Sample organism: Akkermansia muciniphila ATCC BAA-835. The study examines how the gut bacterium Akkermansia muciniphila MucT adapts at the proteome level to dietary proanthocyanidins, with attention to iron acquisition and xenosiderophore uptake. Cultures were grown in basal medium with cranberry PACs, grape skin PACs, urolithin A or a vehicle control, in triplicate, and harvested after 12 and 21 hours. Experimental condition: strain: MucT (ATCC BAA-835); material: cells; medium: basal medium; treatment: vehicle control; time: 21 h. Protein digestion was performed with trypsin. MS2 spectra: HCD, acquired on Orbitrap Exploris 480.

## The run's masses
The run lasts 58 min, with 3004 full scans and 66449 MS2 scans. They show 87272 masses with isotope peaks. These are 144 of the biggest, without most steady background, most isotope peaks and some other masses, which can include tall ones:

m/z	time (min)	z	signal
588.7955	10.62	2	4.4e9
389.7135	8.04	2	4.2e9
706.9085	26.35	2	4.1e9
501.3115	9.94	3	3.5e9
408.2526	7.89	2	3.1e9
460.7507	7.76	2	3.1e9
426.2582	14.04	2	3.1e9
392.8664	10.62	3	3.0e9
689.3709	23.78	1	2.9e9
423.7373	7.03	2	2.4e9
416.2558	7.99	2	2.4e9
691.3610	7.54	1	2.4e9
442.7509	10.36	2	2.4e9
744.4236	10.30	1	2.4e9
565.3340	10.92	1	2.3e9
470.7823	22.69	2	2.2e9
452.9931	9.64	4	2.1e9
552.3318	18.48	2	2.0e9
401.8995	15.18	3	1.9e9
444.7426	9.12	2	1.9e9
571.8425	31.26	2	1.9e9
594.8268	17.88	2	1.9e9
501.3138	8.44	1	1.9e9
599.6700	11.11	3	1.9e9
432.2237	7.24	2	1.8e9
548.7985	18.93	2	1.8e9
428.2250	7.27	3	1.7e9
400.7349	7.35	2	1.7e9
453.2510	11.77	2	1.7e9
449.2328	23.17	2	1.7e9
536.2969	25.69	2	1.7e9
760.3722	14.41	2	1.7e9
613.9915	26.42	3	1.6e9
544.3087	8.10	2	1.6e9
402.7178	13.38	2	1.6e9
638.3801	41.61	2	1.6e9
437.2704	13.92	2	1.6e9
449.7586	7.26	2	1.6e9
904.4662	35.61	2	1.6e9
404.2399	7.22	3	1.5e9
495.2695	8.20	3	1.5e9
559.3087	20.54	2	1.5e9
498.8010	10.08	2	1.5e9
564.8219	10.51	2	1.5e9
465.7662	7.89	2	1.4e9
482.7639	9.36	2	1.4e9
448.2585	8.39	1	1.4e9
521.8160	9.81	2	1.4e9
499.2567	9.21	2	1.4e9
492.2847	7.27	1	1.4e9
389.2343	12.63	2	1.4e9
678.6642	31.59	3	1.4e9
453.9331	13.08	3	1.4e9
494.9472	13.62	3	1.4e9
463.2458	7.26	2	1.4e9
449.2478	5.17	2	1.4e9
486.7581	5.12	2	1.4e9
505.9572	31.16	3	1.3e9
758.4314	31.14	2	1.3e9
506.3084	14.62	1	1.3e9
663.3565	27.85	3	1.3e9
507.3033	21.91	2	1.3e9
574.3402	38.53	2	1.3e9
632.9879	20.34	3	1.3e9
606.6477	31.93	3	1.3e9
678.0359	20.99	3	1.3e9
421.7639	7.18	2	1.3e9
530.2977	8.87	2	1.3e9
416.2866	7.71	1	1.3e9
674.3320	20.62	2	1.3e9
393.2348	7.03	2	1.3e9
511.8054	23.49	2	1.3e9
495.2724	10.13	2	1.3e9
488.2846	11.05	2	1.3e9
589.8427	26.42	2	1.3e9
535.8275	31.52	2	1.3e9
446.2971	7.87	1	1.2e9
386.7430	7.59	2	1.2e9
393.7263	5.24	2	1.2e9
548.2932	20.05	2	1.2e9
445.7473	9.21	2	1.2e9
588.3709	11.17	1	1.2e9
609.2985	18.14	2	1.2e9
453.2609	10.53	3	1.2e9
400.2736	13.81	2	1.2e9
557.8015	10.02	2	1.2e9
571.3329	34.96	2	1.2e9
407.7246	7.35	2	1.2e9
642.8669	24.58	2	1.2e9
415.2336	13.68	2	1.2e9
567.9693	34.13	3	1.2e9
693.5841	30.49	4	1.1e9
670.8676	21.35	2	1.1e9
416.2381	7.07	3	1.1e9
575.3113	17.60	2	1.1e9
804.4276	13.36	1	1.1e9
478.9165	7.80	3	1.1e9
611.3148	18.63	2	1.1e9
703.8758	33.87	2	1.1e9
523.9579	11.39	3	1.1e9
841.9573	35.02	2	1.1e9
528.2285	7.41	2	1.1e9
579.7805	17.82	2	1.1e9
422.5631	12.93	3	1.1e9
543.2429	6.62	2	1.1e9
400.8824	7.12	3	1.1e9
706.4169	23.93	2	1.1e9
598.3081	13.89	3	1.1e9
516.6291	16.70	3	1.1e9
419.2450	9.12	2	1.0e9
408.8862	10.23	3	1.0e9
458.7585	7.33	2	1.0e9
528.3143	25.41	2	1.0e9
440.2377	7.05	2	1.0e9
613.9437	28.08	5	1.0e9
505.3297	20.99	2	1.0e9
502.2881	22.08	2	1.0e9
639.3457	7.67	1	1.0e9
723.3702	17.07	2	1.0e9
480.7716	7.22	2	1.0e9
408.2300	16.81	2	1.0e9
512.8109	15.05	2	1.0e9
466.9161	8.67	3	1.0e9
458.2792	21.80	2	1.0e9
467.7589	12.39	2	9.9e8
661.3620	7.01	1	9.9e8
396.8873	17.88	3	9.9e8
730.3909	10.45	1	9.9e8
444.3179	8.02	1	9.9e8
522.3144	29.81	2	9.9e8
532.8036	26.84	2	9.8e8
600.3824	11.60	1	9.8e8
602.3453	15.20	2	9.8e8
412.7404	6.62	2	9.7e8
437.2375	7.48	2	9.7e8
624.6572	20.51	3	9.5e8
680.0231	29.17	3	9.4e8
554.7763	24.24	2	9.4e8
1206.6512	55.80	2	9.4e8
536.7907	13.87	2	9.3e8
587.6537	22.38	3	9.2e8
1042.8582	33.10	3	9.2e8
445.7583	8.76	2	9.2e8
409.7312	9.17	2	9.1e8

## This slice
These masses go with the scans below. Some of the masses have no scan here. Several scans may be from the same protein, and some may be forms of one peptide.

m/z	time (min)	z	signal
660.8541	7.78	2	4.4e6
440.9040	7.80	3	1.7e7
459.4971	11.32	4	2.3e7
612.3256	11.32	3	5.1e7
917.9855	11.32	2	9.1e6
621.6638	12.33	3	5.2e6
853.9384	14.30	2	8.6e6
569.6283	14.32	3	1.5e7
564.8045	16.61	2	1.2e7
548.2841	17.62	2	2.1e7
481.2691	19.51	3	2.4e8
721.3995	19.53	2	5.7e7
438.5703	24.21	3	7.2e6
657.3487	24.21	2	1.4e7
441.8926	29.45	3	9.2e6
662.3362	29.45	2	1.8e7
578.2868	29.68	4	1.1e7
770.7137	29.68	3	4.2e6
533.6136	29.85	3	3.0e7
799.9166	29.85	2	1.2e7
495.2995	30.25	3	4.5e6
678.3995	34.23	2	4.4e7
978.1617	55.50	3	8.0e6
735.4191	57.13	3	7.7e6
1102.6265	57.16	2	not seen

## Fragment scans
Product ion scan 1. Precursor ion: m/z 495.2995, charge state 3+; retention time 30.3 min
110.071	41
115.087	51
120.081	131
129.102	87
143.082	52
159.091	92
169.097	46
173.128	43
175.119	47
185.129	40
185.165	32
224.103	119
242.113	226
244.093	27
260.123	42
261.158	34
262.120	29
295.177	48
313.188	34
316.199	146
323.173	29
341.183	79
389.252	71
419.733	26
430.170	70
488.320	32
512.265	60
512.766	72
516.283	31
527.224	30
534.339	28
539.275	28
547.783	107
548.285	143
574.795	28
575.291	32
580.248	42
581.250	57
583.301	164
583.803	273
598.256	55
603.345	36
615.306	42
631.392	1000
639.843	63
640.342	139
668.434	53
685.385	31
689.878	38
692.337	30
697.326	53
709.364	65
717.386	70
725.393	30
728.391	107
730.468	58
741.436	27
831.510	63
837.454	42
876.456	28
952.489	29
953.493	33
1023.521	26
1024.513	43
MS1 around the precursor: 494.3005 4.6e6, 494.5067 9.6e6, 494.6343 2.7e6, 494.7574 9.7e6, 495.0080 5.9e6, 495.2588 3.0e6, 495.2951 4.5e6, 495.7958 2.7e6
Interpreted peaks:
y1 +R: 175.119
y3 +TL: 389.252
y4 +V: 488.320
y5 +D: 603.345
y6 +N: 717.386
b6: 668.434
Sequence: KLIELAVNDVTLR, probability 90%
Likely also present: QDWPAVIAAADKYRENK/4 at m/z 494.51, with b2 244.093, y2 261.158, b3 430.170, b4 527.224, b6 697.326, y5 709.364, y6 837.454, b9 952.489, b10 1023.521

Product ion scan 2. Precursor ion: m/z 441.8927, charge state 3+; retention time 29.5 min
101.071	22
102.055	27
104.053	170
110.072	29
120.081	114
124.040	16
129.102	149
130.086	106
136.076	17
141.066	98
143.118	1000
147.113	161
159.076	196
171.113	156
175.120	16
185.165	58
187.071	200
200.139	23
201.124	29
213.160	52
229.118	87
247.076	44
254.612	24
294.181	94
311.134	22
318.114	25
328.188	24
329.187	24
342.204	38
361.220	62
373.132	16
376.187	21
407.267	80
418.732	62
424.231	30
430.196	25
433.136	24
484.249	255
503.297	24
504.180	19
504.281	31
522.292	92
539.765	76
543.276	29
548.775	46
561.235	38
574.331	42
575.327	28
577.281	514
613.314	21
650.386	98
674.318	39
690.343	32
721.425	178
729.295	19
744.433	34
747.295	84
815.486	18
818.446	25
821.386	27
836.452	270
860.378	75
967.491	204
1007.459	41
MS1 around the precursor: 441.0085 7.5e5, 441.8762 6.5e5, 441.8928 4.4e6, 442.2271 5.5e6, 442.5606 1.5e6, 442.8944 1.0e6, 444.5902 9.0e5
Interpreted peaks:
y1 +K: 147.113
y2 +F: 294.181
y3 +L: 407.267
y4 +D: 522.292
y5 +K: 650.386
y6 +A: 721.425
y7 +D: 836.452
y7 2+: 418.732
y8 +M: 967.491
y8 2+: 484.249
y9 2+ +E: 548.775
y10 2+ +G: 577.281
b2 +GL: 171.113
y1-H2O: 129.102
y1-NH3: 130.086
y4-H2O: 504.281
y7-H2O: 818.446
y9-H2O 2+: 539.765
a2: 143.118
a3: 200.139
int GE-CO: 159.076
int GE: 187.071
int DL-CO: 201.124
int DL: 229.118
int MD: 247.076
int GEM: 318.114
int DLF: 376.187
int DAKD: 430.196
int GEMD: 433.136
Imm-E: 102.055
Imm-M: 104.053
Imm-F: 120.081
Sequence: GLGEMDAKDLFK, probability 99%

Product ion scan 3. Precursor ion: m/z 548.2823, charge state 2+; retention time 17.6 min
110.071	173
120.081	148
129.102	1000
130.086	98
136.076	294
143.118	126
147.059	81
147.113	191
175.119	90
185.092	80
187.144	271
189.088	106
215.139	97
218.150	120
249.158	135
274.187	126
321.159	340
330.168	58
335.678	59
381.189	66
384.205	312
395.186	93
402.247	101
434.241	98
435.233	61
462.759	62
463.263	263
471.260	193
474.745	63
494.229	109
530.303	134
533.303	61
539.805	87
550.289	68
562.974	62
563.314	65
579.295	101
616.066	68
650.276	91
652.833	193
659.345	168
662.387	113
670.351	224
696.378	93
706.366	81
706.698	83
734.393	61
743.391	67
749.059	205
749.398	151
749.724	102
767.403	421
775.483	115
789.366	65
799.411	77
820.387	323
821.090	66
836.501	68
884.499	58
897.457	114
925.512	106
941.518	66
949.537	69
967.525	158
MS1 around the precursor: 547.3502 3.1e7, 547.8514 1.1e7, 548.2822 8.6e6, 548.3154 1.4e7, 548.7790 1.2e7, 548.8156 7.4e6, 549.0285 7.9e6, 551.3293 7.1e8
Interpreted peaks:
y1 +K: 147.113
y2 +A: 218.150
y6: 650.276
y8 +GL: 820.387
y9 2+ +K: 474.745
y1-H2O: 129.102
y1-NH3: 130.086
Imm-F: 120.081
Sequence: FKGLGEMDAK, probability 90%
Likely also present: TGDAHLGHVFTDGPKEQGGLR/4 at m/z 548.78, with y1 175.119, y4 402.247, y5 530.303, y6 659.345, b8 789.366, y8 884.499, y9 941.518

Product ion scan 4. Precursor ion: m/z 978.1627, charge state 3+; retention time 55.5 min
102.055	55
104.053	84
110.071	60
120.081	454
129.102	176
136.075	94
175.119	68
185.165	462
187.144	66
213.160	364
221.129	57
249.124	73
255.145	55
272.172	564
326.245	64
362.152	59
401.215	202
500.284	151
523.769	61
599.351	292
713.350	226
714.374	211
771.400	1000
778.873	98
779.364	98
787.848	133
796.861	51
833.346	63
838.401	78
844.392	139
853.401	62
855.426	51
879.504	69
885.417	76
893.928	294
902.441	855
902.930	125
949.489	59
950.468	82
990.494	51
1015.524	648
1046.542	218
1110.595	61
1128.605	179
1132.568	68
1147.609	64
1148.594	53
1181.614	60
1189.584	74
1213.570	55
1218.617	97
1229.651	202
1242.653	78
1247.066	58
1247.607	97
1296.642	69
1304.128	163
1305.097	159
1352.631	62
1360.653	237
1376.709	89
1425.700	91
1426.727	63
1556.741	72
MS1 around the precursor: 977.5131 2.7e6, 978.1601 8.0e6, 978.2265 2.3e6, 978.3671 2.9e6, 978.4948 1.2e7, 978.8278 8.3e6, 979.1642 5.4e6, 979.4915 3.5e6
Interpreted peaks:
y1 +R: 175.119
y2 +P: 272.172
y3 +E: 401.215
y4 +V: 500.284
y5 +V: 599.351
y6 +D: 714.374
y7 +G: 771.400
y8 +M: 902.441
y9 +L: 1015.524
y10 +I: 1128.605
y11 +T: 1229.651
y12 +F: 1376.709
y21 2+: 1189.584
y23 2+ +ND: 1304.128
y24 2+ +L: 1360.653
b2 +VI: 213.160
b3 +L: 326.245
b8: 855.426
b10 +VR: 1110.595
b11 +A: 1181.614
b12 +D: 1296.642
b13 +E: 1425.700
b13 2+: 713.350
b14 +M: 1556.741
b14 2+: 778.873
b16 2+ +FT: 902.930
y2-NH3: 255.145
y8-NH3: 885.417
b8-NH3: 838.401
b16-H2O 2+: 893.928
b17-H2O 2+: 950.468
a2: 185.165
int FT-CO: 221.129
int FT: 249.124
Imm-E: 102.055
Imm-M: 104.053
Imm-F: 120.081
Sequence: VILNDDNAVRADEMFTILMGDVVEPR, probability 90%

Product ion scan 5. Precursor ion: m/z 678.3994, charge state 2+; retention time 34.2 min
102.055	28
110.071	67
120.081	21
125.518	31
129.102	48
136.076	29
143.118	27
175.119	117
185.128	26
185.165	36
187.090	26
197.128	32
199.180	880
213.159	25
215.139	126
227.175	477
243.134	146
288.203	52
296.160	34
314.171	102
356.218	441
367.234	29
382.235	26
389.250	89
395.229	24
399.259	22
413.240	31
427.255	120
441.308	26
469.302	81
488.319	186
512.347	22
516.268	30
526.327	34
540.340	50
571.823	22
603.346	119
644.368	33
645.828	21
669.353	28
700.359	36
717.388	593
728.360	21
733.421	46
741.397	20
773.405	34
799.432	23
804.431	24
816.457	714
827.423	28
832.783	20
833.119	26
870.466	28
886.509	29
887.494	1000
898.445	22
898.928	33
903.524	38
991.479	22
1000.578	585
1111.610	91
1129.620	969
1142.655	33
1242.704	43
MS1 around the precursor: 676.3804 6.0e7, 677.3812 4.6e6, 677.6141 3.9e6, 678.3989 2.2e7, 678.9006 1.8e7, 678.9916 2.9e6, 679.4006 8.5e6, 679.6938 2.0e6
Against scan 1, this peptide measures about 128.09 Da lighter. Recurring here: scan 1's y1, y3, y4, y5 and y6. Shifted by that mass: that scan's b6 to 540.340 (b5 here).
Interpreted peaks:
y1 +R: 175.119
y2 +L: 288.203
y3 +T: 389.250
y4 +V: 488.319
y5 +D: 603.346
y6 +N: 717.388
y7 +V: 816.457
y8 +A: 887.494
y9 +L: 1000.578
y10 +E: 1129.620
y11 +I: 1242.704
b2 +LI: 227.175
b3 +E: 356.218
b4 +L: 469.302
b5 +A: 540.340
y6-NH3: 700.359
y7-NH3: 799.432
y8-NH3: 870.466
y10-H2O: 1111.610
a2: 199.180
a4: 441.308
a5: 512.347
int LA: 185.128
int TL-H2O: 197.128
int TL: 215.139
int IE: 243.134
int ELA-H2O: 296.160
int ELA: 314.171
int ELAV: 413.240
int IELA: 427.255
Imm-E: 102.055
Sequence: LIELAVNDVTLR, probability 99%

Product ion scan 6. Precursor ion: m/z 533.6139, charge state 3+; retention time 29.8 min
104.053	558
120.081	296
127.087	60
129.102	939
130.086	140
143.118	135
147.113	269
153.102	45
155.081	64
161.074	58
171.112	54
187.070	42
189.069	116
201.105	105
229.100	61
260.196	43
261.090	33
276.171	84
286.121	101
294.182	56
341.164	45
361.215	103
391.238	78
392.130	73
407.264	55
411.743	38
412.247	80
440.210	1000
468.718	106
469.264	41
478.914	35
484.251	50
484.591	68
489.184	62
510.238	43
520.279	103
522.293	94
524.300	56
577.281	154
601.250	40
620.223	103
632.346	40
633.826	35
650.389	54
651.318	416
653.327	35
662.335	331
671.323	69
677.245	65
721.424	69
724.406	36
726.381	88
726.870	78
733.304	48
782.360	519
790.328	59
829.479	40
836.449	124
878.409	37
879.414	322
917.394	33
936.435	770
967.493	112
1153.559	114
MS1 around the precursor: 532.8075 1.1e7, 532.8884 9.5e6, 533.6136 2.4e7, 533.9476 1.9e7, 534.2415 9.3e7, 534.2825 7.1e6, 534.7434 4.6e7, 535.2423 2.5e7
Compared with scan 2, this peptide measures about 275.16 Da heavier. Recurring here: scan 2's y3, y4, y5, y6, y7, y8, y8 2+ and y10 2+.
Interpreted peaks:
y1 +K: 147.113
y2 +F: 294.182
y3 +L: 407.264
y4 +D: 522.293
y5 +K: 650.389
y6 +A: 721.424
y6 2+: 361.215
y7 +D: 836.449
y8 +M: 967.493
y8 2+: 484.251
y10 +GE: 1153.559
y10 2+: 577.281
y11 2+ +L: 633.826
y12 2+ +G: 662.335
y13 2+ +K: 726.381
y13 3+: 484.591
b2 +FK: 276.171
b6: 632.346
b8 +MD: 878.409
b12 2+: 653.327
b13 2+ +F: 726.870
y1-H2O: 129.102
y1-NH3: 130.086
Imm-M: 104.053
Imm-F: 120.081
Sequence: FKGLGEMDAKDLFK, probability 99%
Likely also present: MGPMMEMIK/2 at m/z 534.24, with b2 189.069, y2 260.196, b3 286.121, y3 391.238, y4 520.279, y5 651.318, b6 677.245, y6 782.360, y7 879.414, y8 936.435

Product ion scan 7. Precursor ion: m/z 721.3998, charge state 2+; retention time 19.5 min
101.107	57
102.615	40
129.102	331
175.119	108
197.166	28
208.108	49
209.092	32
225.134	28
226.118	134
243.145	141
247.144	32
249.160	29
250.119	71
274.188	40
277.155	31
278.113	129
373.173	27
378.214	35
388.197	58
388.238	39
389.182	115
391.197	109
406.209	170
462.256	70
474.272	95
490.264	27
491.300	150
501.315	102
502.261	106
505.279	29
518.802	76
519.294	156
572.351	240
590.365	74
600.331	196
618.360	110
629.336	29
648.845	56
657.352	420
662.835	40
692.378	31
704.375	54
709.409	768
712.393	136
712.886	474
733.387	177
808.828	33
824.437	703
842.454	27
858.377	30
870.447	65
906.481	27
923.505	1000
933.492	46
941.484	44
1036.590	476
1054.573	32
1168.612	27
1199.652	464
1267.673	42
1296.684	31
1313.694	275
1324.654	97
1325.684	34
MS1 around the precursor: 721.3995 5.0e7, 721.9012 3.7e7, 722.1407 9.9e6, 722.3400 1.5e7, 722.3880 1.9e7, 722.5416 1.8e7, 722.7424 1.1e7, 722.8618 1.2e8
Interpreted peaks:
y1 +R: 175.119
y2 +V: 274.188
y4 +LN: 501.315
y5 +A: 572.351
y6 +H: 709.409
y7 +D: 824.437
y8 +V: 923.505
y8 2+: 462.256
y9 +I: 1036.590
y9 2+: 518.802
y10 +Y: 1199.652
y10 2+: 600.331
y11 +N: 1313.694
y11 2+: 657.352
b2 +KN: 243.145
b3 +Y: 406.209
b4 +I: 519.294
b5 +V: 618.360
b6 +D: 733.387
b7 +H: 870.447
b8 +A: 941.484
b9 +L: 1054.573
b10 +N: 1168.612
b11 +V: 1267.673
y6-NH3: 692.378
y8-NH3: 906.481
y11-NH3 2+: 648.845
b2-H2O: 225.134
b2-NH3: 226.118
b3-H2O: 388.197
b3-NH3: 389.182
b4-NH3: 502.261
a1: 101.107
a3: 378.214
a4: 491.300
a5: 590.365
a7: 842.454
prec-H2O 2+: 712.393
prec-NH3 2+: 712.886
int YI-CO: 249.160
int NY-CO: 250.119
int YI: 277.155
int NY: 278.113
int NYI: 391.197
int NYIV: 490.264
Sequence: KNYIVDHALNVR, probability 99%

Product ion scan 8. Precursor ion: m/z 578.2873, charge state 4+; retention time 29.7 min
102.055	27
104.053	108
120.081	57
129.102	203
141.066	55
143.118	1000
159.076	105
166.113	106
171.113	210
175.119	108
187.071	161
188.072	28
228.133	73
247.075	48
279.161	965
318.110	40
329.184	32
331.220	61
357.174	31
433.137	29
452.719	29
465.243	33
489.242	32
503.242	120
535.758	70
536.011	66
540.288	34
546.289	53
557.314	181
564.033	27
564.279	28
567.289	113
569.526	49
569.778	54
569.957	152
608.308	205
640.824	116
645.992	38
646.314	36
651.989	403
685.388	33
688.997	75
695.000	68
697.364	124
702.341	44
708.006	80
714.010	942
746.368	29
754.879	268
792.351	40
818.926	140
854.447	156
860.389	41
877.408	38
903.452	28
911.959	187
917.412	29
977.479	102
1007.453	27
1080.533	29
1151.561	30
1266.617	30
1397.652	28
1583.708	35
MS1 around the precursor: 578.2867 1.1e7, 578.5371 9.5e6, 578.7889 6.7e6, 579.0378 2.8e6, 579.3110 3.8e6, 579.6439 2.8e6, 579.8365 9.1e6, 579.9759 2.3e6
Against scan 2, this peptide measures about 986.46 Da heavier. Recurring here: that scan's b2. Shifted by that mass, divided by the ion's charge: scan 2's y7 2+ to 911.959 (y15 2+ here), y8 2+ to 977.479 (y16 2+ here).
Interpreted peaks:
y1 +R: 175.119
y2 +R: 331.220
y2 2+: 166.113
y4 +PE: 557.314
y4 2+: 279.161
y7 2+ +TMD: 452.719
y8 2+ +T: 503.242
y9 2+ +K: 567.289
y10 2+ +F: 640.824
y11 2+ +L: 697.364
y11 3+: 465.243
y12 2+ +D: 754.879
y13 2+ +K: 818.926
y13 3+: 546.289
y14 2+ +A: 854.447
y15 2+ +D: 911.959
y15 3+: 608.308
y16 2+ +M: 977.479
y16 3+: 651.989
y17 3+ +E: 695.000
y18 3+ +G: 714.010
y18 4+: 535.758
y19 4+ +L: 564.033
b2 +GL: 171.113
b3 +G: 228.133
b4 +E: 357.174
b16 2+: 877.408
y4-NH3: 540.288
y12-NH3 2+: 746.368
y15-NH3 2+: 903.452
a2: 143.118
a4: 329.184
int GE-CO: 159.076
int GE: 187.071
int MD: 247.075
int GEM: 318.110
int GEMD: 433.137
Imm-E: 102.055
Imm-M: 104.053
Imm-F: 120.081
y18 4+ M+1: 536.011
Sequence: GLGEMDAKDLFKTTMDPERR, probability 99%

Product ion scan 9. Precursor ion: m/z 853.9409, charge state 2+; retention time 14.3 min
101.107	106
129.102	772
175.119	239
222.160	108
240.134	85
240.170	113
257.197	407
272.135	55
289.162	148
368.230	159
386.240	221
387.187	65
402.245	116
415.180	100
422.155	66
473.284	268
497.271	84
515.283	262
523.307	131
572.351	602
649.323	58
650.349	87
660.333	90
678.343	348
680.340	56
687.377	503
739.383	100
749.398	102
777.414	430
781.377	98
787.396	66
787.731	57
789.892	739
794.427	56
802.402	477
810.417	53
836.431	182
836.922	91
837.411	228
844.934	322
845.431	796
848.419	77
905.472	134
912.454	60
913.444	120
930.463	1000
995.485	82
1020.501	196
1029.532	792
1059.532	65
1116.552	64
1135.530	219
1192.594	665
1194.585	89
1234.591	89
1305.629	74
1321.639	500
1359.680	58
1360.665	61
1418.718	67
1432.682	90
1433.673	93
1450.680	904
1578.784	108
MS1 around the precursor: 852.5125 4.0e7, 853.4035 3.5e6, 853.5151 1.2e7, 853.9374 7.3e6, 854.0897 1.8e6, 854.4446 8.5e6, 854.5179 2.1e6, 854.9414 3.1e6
Interpreted peaks:
y1 +R: 175.119
y2 +N: 289.162
y3 +L: 402.245
y4 +A: 473.284
y5 +V: 572.351
y6 +D: 687.377
y7 +D: 802.402
y8 +Q: 930.463
y9 +V: 1029.532
y10 +Y: 1192.594
y11 +E: 1321.639
y12 +E: 1450.680
y13 +K: 1578.784
y13 2+: 789.892
b2 +KK: 257.197
b3 +E: 386.240
b4 +E: 515.283
b5 +Y: 678.343
b6 +V: 777.414
b7 +Q: 905.472
b8 +D: 1020.501
b9 +D: 1135.530
b10 +V: 1234.591
b11 +A: 1305.629
b12 +L: 1418.718
y2-NH3: 272.135
y8-H2O: 912.454
y8-NH3: 913.444
y12-H2O: 1432.682
y13-NH3 2+: 781.377
b2-NH3: 240.170
b3-H2O: 368.230
b4-H2O: 497.271
b5-H2O: 660.333
a1: 101.107
a5: 650.349
prec-H2O 2+: 844.934
prec-NH3 2+: 845.431
int KEE: 387.187
int EEY: 422.155
y12-H2O M+1: 1433.673
Sequence: KKEEYVQDDVALNR, probability 99%

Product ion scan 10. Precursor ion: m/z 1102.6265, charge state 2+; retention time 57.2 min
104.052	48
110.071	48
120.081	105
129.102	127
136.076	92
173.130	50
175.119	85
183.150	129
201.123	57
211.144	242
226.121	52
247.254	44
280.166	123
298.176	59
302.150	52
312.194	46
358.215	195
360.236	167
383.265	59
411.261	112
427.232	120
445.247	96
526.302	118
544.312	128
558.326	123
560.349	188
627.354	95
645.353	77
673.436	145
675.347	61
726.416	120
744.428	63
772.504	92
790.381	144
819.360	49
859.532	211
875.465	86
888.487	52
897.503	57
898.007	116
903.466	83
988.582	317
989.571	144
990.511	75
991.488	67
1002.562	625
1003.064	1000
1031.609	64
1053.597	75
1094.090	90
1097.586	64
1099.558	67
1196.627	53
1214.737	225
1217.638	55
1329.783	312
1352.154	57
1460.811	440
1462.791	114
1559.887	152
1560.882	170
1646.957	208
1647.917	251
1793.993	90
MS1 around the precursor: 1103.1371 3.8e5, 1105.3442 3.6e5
Interpreted peaks:
y1 +R: 175.119
y3 +GK: 360.236
y5 +SI: 560.349
y6 +I: 673.436
y7 +V: 772.504
y8 +S: 859.532
y9 +E: 988.582
y11 +IL: 1214.737
y12 +D: 1329.783
y13 +M: 1460.811
y14 +V: 1559.887
y16 +FS: 1793.993
y16 2+: 897.503
y18 2+ +PL: 1002.562
b2 +VT: 201.123
b3 +P: 298.176
b4 +L: 411.261
b5 +F: 558.326
b6 +S: 645.353
b7 +V: 744.428
b8 +M: 875.465
b9 +D: 990.511
y16-H2O 2+: 888.487
b3-H2O: 280.166
b6-H2O: 627.354
b7-H2O: 726.416
a2: 173.130
a4: 383.265
prec-NH3 2+: 1094.090
int PL-CO: 183.150
int PL: 211.144
int TPL: 312.194
int PLF: 358.215
int PLFS: 445.247
int PLFSV: 544.312
Imm-M: 104.052
Imm-F: 120.081
y16 2+ M+1: 898.007
y18 2+ M+1: 1003.064
y14 M+1: 1560.882
Sequence: VTPLFSVMDILESVISIGKR, probability 99%

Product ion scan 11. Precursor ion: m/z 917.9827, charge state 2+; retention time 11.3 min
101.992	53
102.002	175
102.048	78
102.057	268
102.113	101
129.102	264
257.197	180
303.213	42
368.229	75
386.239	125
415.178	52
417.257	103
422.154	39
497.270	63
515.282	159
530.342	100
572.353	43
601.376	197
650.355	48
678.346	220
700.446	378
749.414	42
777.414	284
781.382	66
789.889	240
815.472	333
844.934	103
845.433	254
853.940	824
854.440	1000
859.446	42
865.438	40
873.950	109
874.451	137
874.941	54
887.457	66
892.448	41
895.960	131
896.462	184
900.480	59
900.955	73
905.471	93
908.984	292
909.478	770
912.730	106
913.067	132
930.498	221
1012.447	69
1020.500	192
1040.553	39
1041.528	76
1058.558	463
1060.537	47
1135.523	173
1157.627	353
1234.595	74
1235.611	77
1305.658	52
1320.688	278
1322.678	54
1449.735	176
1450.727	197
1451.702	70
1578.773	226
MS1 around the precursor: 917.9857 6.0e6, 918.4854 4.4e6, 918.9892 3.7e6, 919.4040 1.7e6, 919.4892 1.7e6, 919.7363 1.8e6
Relative to scan 9, this peptide measures about 128.08 Da heavier. Recurring here: scan 9's b3, b4, b5, b6, b7, b8, b9 and b10. Shifted by that mass: scan 9's y2 to 417.257 (y3 here), y3 to 530.342 (y4 here), y4 to 601.376 (y5 here), y5 to 700.446 (y6 here), y6 to 815.472 (y7 here).
Interpreted peaks:
y2 +RK: 303.213
y3 +N: 417.257
y4 +L: 530.342
y5 +A: 601.376
y6 +V: 700.446
y7 +D: 815.472
y8 +D: 930.498
y9 +Q: 1058.558
y10 +V: 1157.627
y11 +Y: 1320.688
y12 +E: 1449.735
y13 +E: 1578.773
y13 2+: 789.889
y14 2+ +K: 853.940
b2 +KK: 257.197
b3 +E: 386.239
b4 +E: 515.282
b5 +Y: 678.346
b6 +V: 777.414
b7 +Q: 905.471
b8 +D: 1020.500
b9 +D: 1135.523
b10 +V: 1234.595
b14 2+: 844.934
y1-H2O: 129.102
y9-H2O: 1040.553
y9-NH3: 1041.528
y13-NH3 2+: 781.382
y14-NH3 2+: 845.433
b3-H2O: 368.229
b4-H2O: 497.270
b7-H2O: 887.457
a6: 749.414
prec-H2O 2+: 908.984
prec-NH3 2+: 909.478
int EEY: 422.154
y14 2+ M+1: 854.440
y12 M+1: 1450.727
Sequence: KKEEYVQDDVALNRK, probability 90%

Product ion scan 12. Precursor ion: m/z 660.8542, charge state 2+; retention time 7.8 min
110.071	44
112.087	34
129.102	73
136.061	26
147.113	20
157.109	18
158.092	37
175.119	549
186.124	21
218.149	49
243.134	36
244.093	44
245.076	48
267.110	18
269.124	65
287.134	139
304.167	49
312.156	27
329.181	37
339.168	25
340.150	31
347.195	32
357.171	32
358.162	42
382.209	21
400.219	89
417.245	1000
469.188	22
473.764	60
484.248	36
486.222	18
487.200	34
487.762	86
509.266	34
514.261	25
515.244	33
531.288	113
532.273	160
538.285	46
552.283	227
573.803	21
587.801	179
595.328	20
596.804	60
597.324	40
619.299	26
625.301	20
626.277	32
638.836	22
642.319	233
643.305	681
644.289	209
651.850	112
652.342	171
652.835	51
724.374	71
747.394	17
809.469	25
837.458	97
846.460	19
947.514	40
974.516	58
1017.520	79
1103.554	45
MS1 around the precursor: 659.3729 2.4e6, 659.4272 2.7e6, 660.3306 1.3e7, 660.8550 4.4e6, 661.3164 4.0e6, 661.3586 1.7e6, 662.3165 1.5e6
Interpreted peaks:
y1 +K: 147.113
y2 +A: 218.149
y3 +E: 347.195
y4 +H: 484.248
y5 +L: 597.324
b5: 595.328
b6 +E: 724.374
b7 +L: 837.458
b8 +H: 974.516
b8 2+: 487.762
b9 +E: 1103.554
b9 2+: 552.283
b10 2+ +A: 587.801
y1-H2O: 129.102
y3-H2O: 329.181
y10-H2O 2+: 573.803
prec-H2O 2+: 651.850
prec-NH3 2+: 652.342
Imm-H: 110.071
Imm-R-NH3: 112.087
Sequence: RSITHELHEAK, probability 99%

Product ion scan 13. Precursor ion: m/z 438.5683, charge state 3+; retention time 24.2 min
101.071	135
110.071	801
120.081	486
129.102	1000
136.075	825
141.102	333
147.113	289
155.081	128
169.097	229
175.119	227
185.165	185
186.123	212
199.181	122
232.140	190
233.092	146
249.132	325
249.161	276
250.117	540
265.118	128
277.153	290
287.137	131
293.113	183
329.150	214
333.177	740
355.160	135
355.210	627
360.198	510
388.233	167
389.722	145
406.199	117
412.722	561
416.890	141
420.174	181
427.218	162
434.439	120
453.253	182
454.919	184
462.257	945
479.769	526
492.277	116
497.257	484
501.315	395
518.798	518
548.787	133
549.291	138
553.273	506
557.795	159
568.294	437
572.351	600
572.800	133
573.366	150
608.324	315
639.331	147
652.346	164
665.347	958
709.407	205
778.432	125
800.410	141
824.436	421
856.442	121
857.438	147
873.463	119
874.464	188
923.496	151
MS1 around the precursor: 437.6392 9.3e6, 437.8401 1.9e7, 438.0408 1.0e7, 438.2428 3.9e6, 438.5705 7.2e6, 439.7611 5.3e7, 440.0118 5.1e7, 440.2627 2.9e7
Against scan 7, the neutral mass is about 128.10 Da lighter. The peaks in common include that scan's y1, y4, y5, y6, y7, y8 2+ and y9 2+.
Interpreted peaks:
y1 +R: 175.119
y3 +NV: 388.233
y4 +L: 501.315
y5 +A: 572.351
y6 +H: 709.407
y6 2+: 355.210
y7 +D: 824.436
y7 2+: 412.722
y8 2+ +V: 462.257
y9 2+ +I: 518.798
y8-H2O 2+: 453.253
a2: 250.117
Imm-H: 110.071
Imm-Y: 136.075
Sequence: NYIVDHALNVR, probability 90%
Likely also present: QAVRDVFGKEYLLPAHQGR/5 at m/z 437.64, with y2 232.140, y3 360.198, y4 497.257, y5 568.294, y6 665.347, y7 778.432, b8 873.463

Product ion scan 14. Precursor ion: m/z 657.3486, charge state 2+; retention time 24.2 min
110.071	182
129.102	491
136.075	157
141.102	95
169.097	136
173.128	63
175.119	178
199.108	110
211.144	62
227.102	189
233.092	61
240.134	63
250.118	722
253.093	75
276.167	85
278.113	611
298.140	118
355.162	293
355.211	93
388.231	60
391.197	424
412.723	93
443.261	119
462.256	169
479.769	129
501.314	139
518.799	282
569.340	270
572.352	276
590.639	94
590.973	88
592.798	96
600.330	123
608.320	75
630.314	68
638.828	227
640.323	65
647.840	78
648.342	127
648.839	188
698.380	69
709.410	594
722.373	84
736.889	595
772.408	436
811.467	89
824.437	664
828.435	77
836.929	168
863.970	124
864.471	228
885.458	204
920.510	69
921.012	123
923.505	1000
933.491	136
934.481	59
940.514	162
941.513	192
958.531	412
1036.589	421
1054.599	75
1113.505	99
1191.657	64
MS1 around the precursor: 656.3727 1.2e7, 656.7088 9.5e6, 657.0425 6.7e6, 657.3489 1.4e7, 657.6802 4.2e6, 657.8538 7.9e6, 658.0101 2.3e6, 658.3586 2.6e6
The same neutral mass as scan 13, at another charge and at about the same time. Shared peaks include scan 13's y4, y5, y6, y6 2+, y7, y7 2+, y8 2+ and y9 2+.
Interpreted peaks:
y1 +R: 175.119
y3 +NV: 388.231
y4 +L: 501.314
y5 +A: 572.352
y6 +H: 709.410
y6 2+: 355.211
y7 +D: 824.437
y7 2+: 412.723
y8 +V: 923.505
y8 2+: 462.256
y9 +I: 1036.589
y9 2+: 518.799
y10 2+ +Y: 600.330
b2 +NY: 278.113
b3 +I: 391.197
a2: 250.118
prec-H2O 2+: 648.342
prec-NH3 2+: 648.839
int DH: 253.093
Imm-H: 110.071
Imm-Y: 136.075
Sequence: NYIVDHALNVR, probability 90%
Likely also present: KLALVHDHIEIEPSPIR/3 at m/z 656.38, with y5 569.340, y6 698.380, y7 811.467, y8 940.514

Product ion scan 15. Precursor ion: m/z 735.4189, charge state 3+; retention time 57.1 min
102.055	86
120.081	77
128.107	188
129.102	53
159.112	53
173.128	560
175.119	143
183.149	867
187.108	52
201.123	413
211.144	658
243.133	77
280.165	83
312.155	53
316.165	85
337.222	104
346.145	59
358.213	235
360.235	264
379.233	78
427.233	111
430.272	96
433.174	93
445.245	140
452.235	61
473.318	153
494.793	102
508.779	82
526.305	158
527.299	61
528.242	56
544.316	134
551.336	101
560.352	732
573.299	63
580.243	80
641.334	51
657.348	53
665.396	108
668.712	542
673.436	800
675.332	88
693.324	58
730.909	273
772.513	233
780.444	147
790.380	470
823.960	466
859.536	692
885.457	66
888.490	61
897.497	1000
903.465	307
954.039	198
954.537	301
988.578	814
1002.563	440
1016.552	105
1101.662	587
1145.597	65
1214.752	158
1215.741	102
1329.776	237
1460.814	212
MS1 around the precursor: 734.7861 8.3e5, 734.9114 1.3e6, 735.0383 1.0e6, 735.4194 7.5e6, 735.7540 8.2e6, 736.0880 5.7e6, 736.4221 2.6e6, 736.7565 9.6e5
Same neutral mass as scan 10, at another charge and at about the same time. The peaks in common include that scan's y6, y8, y9, y11, y12, y13, y16 2+ and y18 2+.
Interpreted peaks:
y1 +R: 175.119
y3 +GK: 360.235
y4 +I: 473.318
y5 +S: 560.352
y6 +I: 673.436
y6 2+: 337.222
y8 +SV: 859.536
y8 2+: 430.272
y9 +E: 988.578
y9 2+: 494.793
y10 +L: 1101.662
y10 2+: 551.336
y11 +I: 1214.752
y12 +D: 1329.776
y12 2+: 665.396
y13 +M: 1460.814
y13 2+: 730.909
y14 2+ +V: 780.444
y15 2+ +S: 823.960
y16 2+ +F: 897.497
y17 2+ +L: 954.039
y18 2+ +P: 1002.563
y18 3+: 668.712
b2 +VT: 201.123
y16-H2O 2+: 888.490
b3-H2O: 280.165
a2: 173.128
int SV-CO: 159.112
int PL-CO: 183.149
int SV: 187.108
int PL: 211.144
int LE: 243.133
int VMD: 346.145
int PLF: 358.213
int SVMD: 433.174
int PLFS: 445.245
int PLFSV: 544.316
Imm-E: 102.055
Imm-F: 120.081
y17 2+ M+1: 954.537
Sequence: VTPLFSVMDILESVISIGKR, probability 99%

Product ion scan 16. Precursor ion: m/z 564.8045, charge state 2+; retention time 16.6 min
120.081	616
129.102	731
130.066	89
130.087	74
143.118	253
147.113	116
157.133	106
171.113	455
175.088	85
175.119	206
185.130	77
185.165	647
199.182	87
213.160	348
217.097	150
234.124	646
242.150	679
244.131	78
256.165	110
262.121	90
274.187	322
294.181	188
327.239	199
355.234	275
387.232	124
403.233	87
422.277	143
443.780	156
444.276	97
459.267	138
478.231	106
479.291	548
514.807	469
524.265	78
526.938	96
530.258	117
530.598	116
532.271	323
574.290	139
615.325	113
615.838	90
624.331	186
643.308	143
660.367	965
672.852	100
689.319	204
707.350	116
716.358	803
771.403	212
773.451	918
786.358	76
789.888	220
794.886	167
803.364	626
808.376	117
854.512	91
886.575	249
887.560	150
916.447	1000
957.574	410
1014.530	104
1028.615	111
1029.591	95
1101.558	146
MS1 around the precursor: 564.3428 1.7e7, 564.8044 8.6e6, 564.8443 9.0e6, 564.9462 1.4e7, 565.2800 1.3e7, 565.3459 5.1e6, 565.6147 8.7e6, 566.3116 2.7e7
Interpreted peaks:
y1 +R: 175.119
y2 +V: 274.187
y4 +NA: 459.267
y5 +D: 574.290
y6 +D: 689.319
y7 +N: 803.364
y8 +L: 916.447
b2 +VI: 213.160
b4-H2O: 422.277
a2: 185.165
Sequence: VILNDDNAVR, probability 99%
Likely also present: VAALIKEEVR/2 at m/z 564.34, with b2 171.113, b3 242.150, b4 355.234, y4 532.271, y5 660.367, y6 773.451, y8 957.574, y9 1028.615

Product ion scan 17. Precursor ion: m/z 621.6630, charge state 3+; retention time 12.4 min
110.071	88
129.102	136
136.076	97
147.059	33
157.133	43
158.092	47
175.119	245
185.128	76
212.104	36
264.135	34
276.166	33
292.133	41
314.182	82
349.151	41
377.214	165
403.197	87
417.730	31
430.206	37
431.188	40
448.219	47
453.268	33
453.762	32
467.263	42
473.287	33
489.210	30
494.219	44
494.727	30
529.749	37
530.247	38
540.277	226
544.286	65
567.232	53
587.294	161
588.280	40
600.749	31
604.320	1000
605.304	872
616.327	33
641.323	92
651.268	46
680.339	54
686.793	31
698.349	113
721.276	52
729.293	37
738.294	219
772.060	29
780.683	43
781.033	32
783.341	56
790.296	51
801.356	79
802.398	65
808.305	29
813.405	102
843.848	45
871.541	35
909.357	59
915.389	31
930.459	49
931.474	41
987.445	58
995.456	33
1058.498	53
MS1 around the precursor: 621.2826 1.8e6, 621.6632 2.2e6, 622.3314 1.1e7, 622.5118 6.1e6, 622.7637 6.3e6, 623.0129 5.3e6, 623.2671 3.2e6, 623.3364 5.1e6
Relative to scan 9, the neutral mass is about 156.10 Da heavier. Recurring here: scan 9's y1, y4, y7 and y8.
Interpreted peaks:
y1 +R: 175.119
y4 +ALN: 473.287
y7 +DDV: 802.398
y8 +Q: 930.459
b6 2+: 417.730
b7 2+ +V: 467.263
y1-NH3: 158.092
y10-NH3 2+: 588.280
Imm-Y: 136.076
Sequence: RKKEEYVQDDVALNR, probability 90%
Likely also present: KCQNCGSSTPGHTACPNCGTYTTR/4 at m/z 622.51, with y2 276.166, y3 377.214, y4 540.277, y5 641.323, y6 698.349, b7 721.276, y7 801.356, b8 808.305, b9 909.357

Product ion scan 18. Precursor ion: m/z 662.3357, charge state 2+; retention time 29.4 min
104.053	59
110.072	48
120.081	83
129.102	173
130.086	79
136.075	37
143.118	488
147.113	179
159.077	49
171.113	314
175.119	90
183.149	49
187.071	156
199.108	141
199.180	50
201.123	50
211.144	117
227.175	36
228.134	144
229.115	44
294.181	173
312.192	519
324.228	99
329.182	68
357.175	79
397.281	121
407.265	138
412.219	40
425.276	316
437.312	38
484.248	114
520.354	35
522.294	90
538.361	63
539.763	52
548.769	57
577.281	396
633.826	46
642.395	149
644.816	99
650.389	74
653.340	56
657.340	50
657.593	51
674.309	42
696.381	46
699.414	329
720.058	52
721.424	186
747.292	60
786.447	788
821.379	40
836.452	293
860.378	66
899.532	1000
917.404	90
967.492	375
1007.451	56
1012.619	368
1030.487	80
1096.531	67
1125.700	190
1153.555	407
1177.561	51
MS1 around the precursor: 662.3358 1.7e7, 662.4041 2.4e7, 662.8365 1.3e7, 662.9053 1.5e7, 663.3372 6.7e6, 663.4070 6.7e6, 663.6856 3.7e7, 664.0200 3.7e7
Same neutral mass as scan 2, at another charge and at about the same time. The peaks in common include scan 2's y4, y5, y6, y7, y8, y8 2+, y9 2+ and y10 2+.
Interpreted peaks:
y1 +K: 147.113
y2 +F: 294.181
y3 +L: 407.265
y4 +D: 522.294
y5 +K: 650.389
y6 +A: 721.424
y7 +D: 836.452
y8 +M: 967.492
y8 2+: 484.248
y9 +E: 1096.531
y9 2+: 548.769
y10 +G: 1153.555
y10 2+: 577.281
y11 2+ +L: 633.826
b2 +GL: 171.113
b3 +G: 228.134
b4 +E: 357.175
b9: 917.404
b10 +L: 1030.487
b11 +F: 1177.561
y1-H2O: 129.102
y1-NH3: 130.086
y9-H2O 2+: 539.763
a2: 143.118
a4: 329.182
int GE-CO: 159.077
int GE: 187.071
Imm-M: 104.053
Imm-F: 120.081
Sequence: GLGEMDAKDLFK, probability 99%
Likely also present: TPLIISGPAVVTR/2 at m/z 662.40, with y1 175.119, b2 199.108, b3 312.192, b4 425.276, b5 538.361, y6 642.395, y7 699.414, y8 786.447, y9 899.532, y10 1012.619, y11 1125.700

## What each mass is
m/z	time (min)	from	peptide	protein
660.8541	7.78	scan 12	RSITHELHEAK	gyrB
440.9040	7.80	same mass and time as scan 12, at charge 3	RSITHELHEAK	gyrB
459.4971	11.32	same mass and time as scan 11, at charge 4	KKEEYVQDDVALNRK	gyrB
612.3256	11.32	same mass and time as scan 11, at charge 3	KKEEYVQDDVALNRK	gyrB
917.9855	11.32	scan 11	KKEEYVQDDVALNRK	gyrB
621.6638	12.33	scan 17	RKKEEYVQDDVALNR	gyrB
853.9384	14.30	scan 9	KKEEYVQDDVALNR	gyrB
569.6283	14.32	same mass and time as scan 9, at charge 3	KKEEYVQDDVALNR	gyrB
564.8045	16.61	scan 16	VILNDDNAVR	gyrB
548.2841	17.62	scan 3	FKGLGEMDAK	gyrB
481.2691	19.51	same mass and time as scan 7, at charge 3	KNYIVDHALNVR	gyrB
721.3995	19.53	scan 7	KNYIVDHALNVR	gyrB
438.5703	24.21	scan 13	NYIVDHALNVR	gyrB
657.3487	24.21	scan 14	NYIVDHALNVR	gyrB
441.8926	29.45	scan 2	GLGEMDAKDLFK	gyrB
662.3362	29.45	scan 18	GLGEMDAKDLFK	gyrB
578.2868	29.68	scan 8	GLGEMDAKDLFKTTMDPERR	gyrB
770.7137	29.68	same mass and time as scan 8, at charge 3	GLGEMDAKDLFKTTMDPERR	gyrB
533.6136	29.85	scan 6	FKGLGEMDAKDLFK	gyrB
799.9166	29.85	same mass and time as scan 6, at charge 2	FKGLGEMDAKDLFK	gyrB
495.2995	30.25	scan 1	KLIELAVNDVTLR	gyrB
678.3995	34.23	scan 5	LIELAVNDVTLR	gyrB
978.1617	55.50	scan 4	VILNDDNAVRADEMFTILMGDVVEPR	gyrB
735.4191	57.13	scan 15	VTPLFSVMDILESVISIGKR	gyrB
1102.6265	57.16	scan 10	VTPLFSVMDILESVISIGKR	gyrB

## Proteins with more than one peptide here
- Scans 1, 2, 3, 4, 5, 6, 7, 8, 9, 10, 11, 12, 13, 14, 15, 16, 17 and 18: 15 peptides of DNA gyrase subunit B (gyrB, B2URM5). These scans cover residues 574-601, 710-720, 759-778, 785-806 and 811-848 of its 852 residues.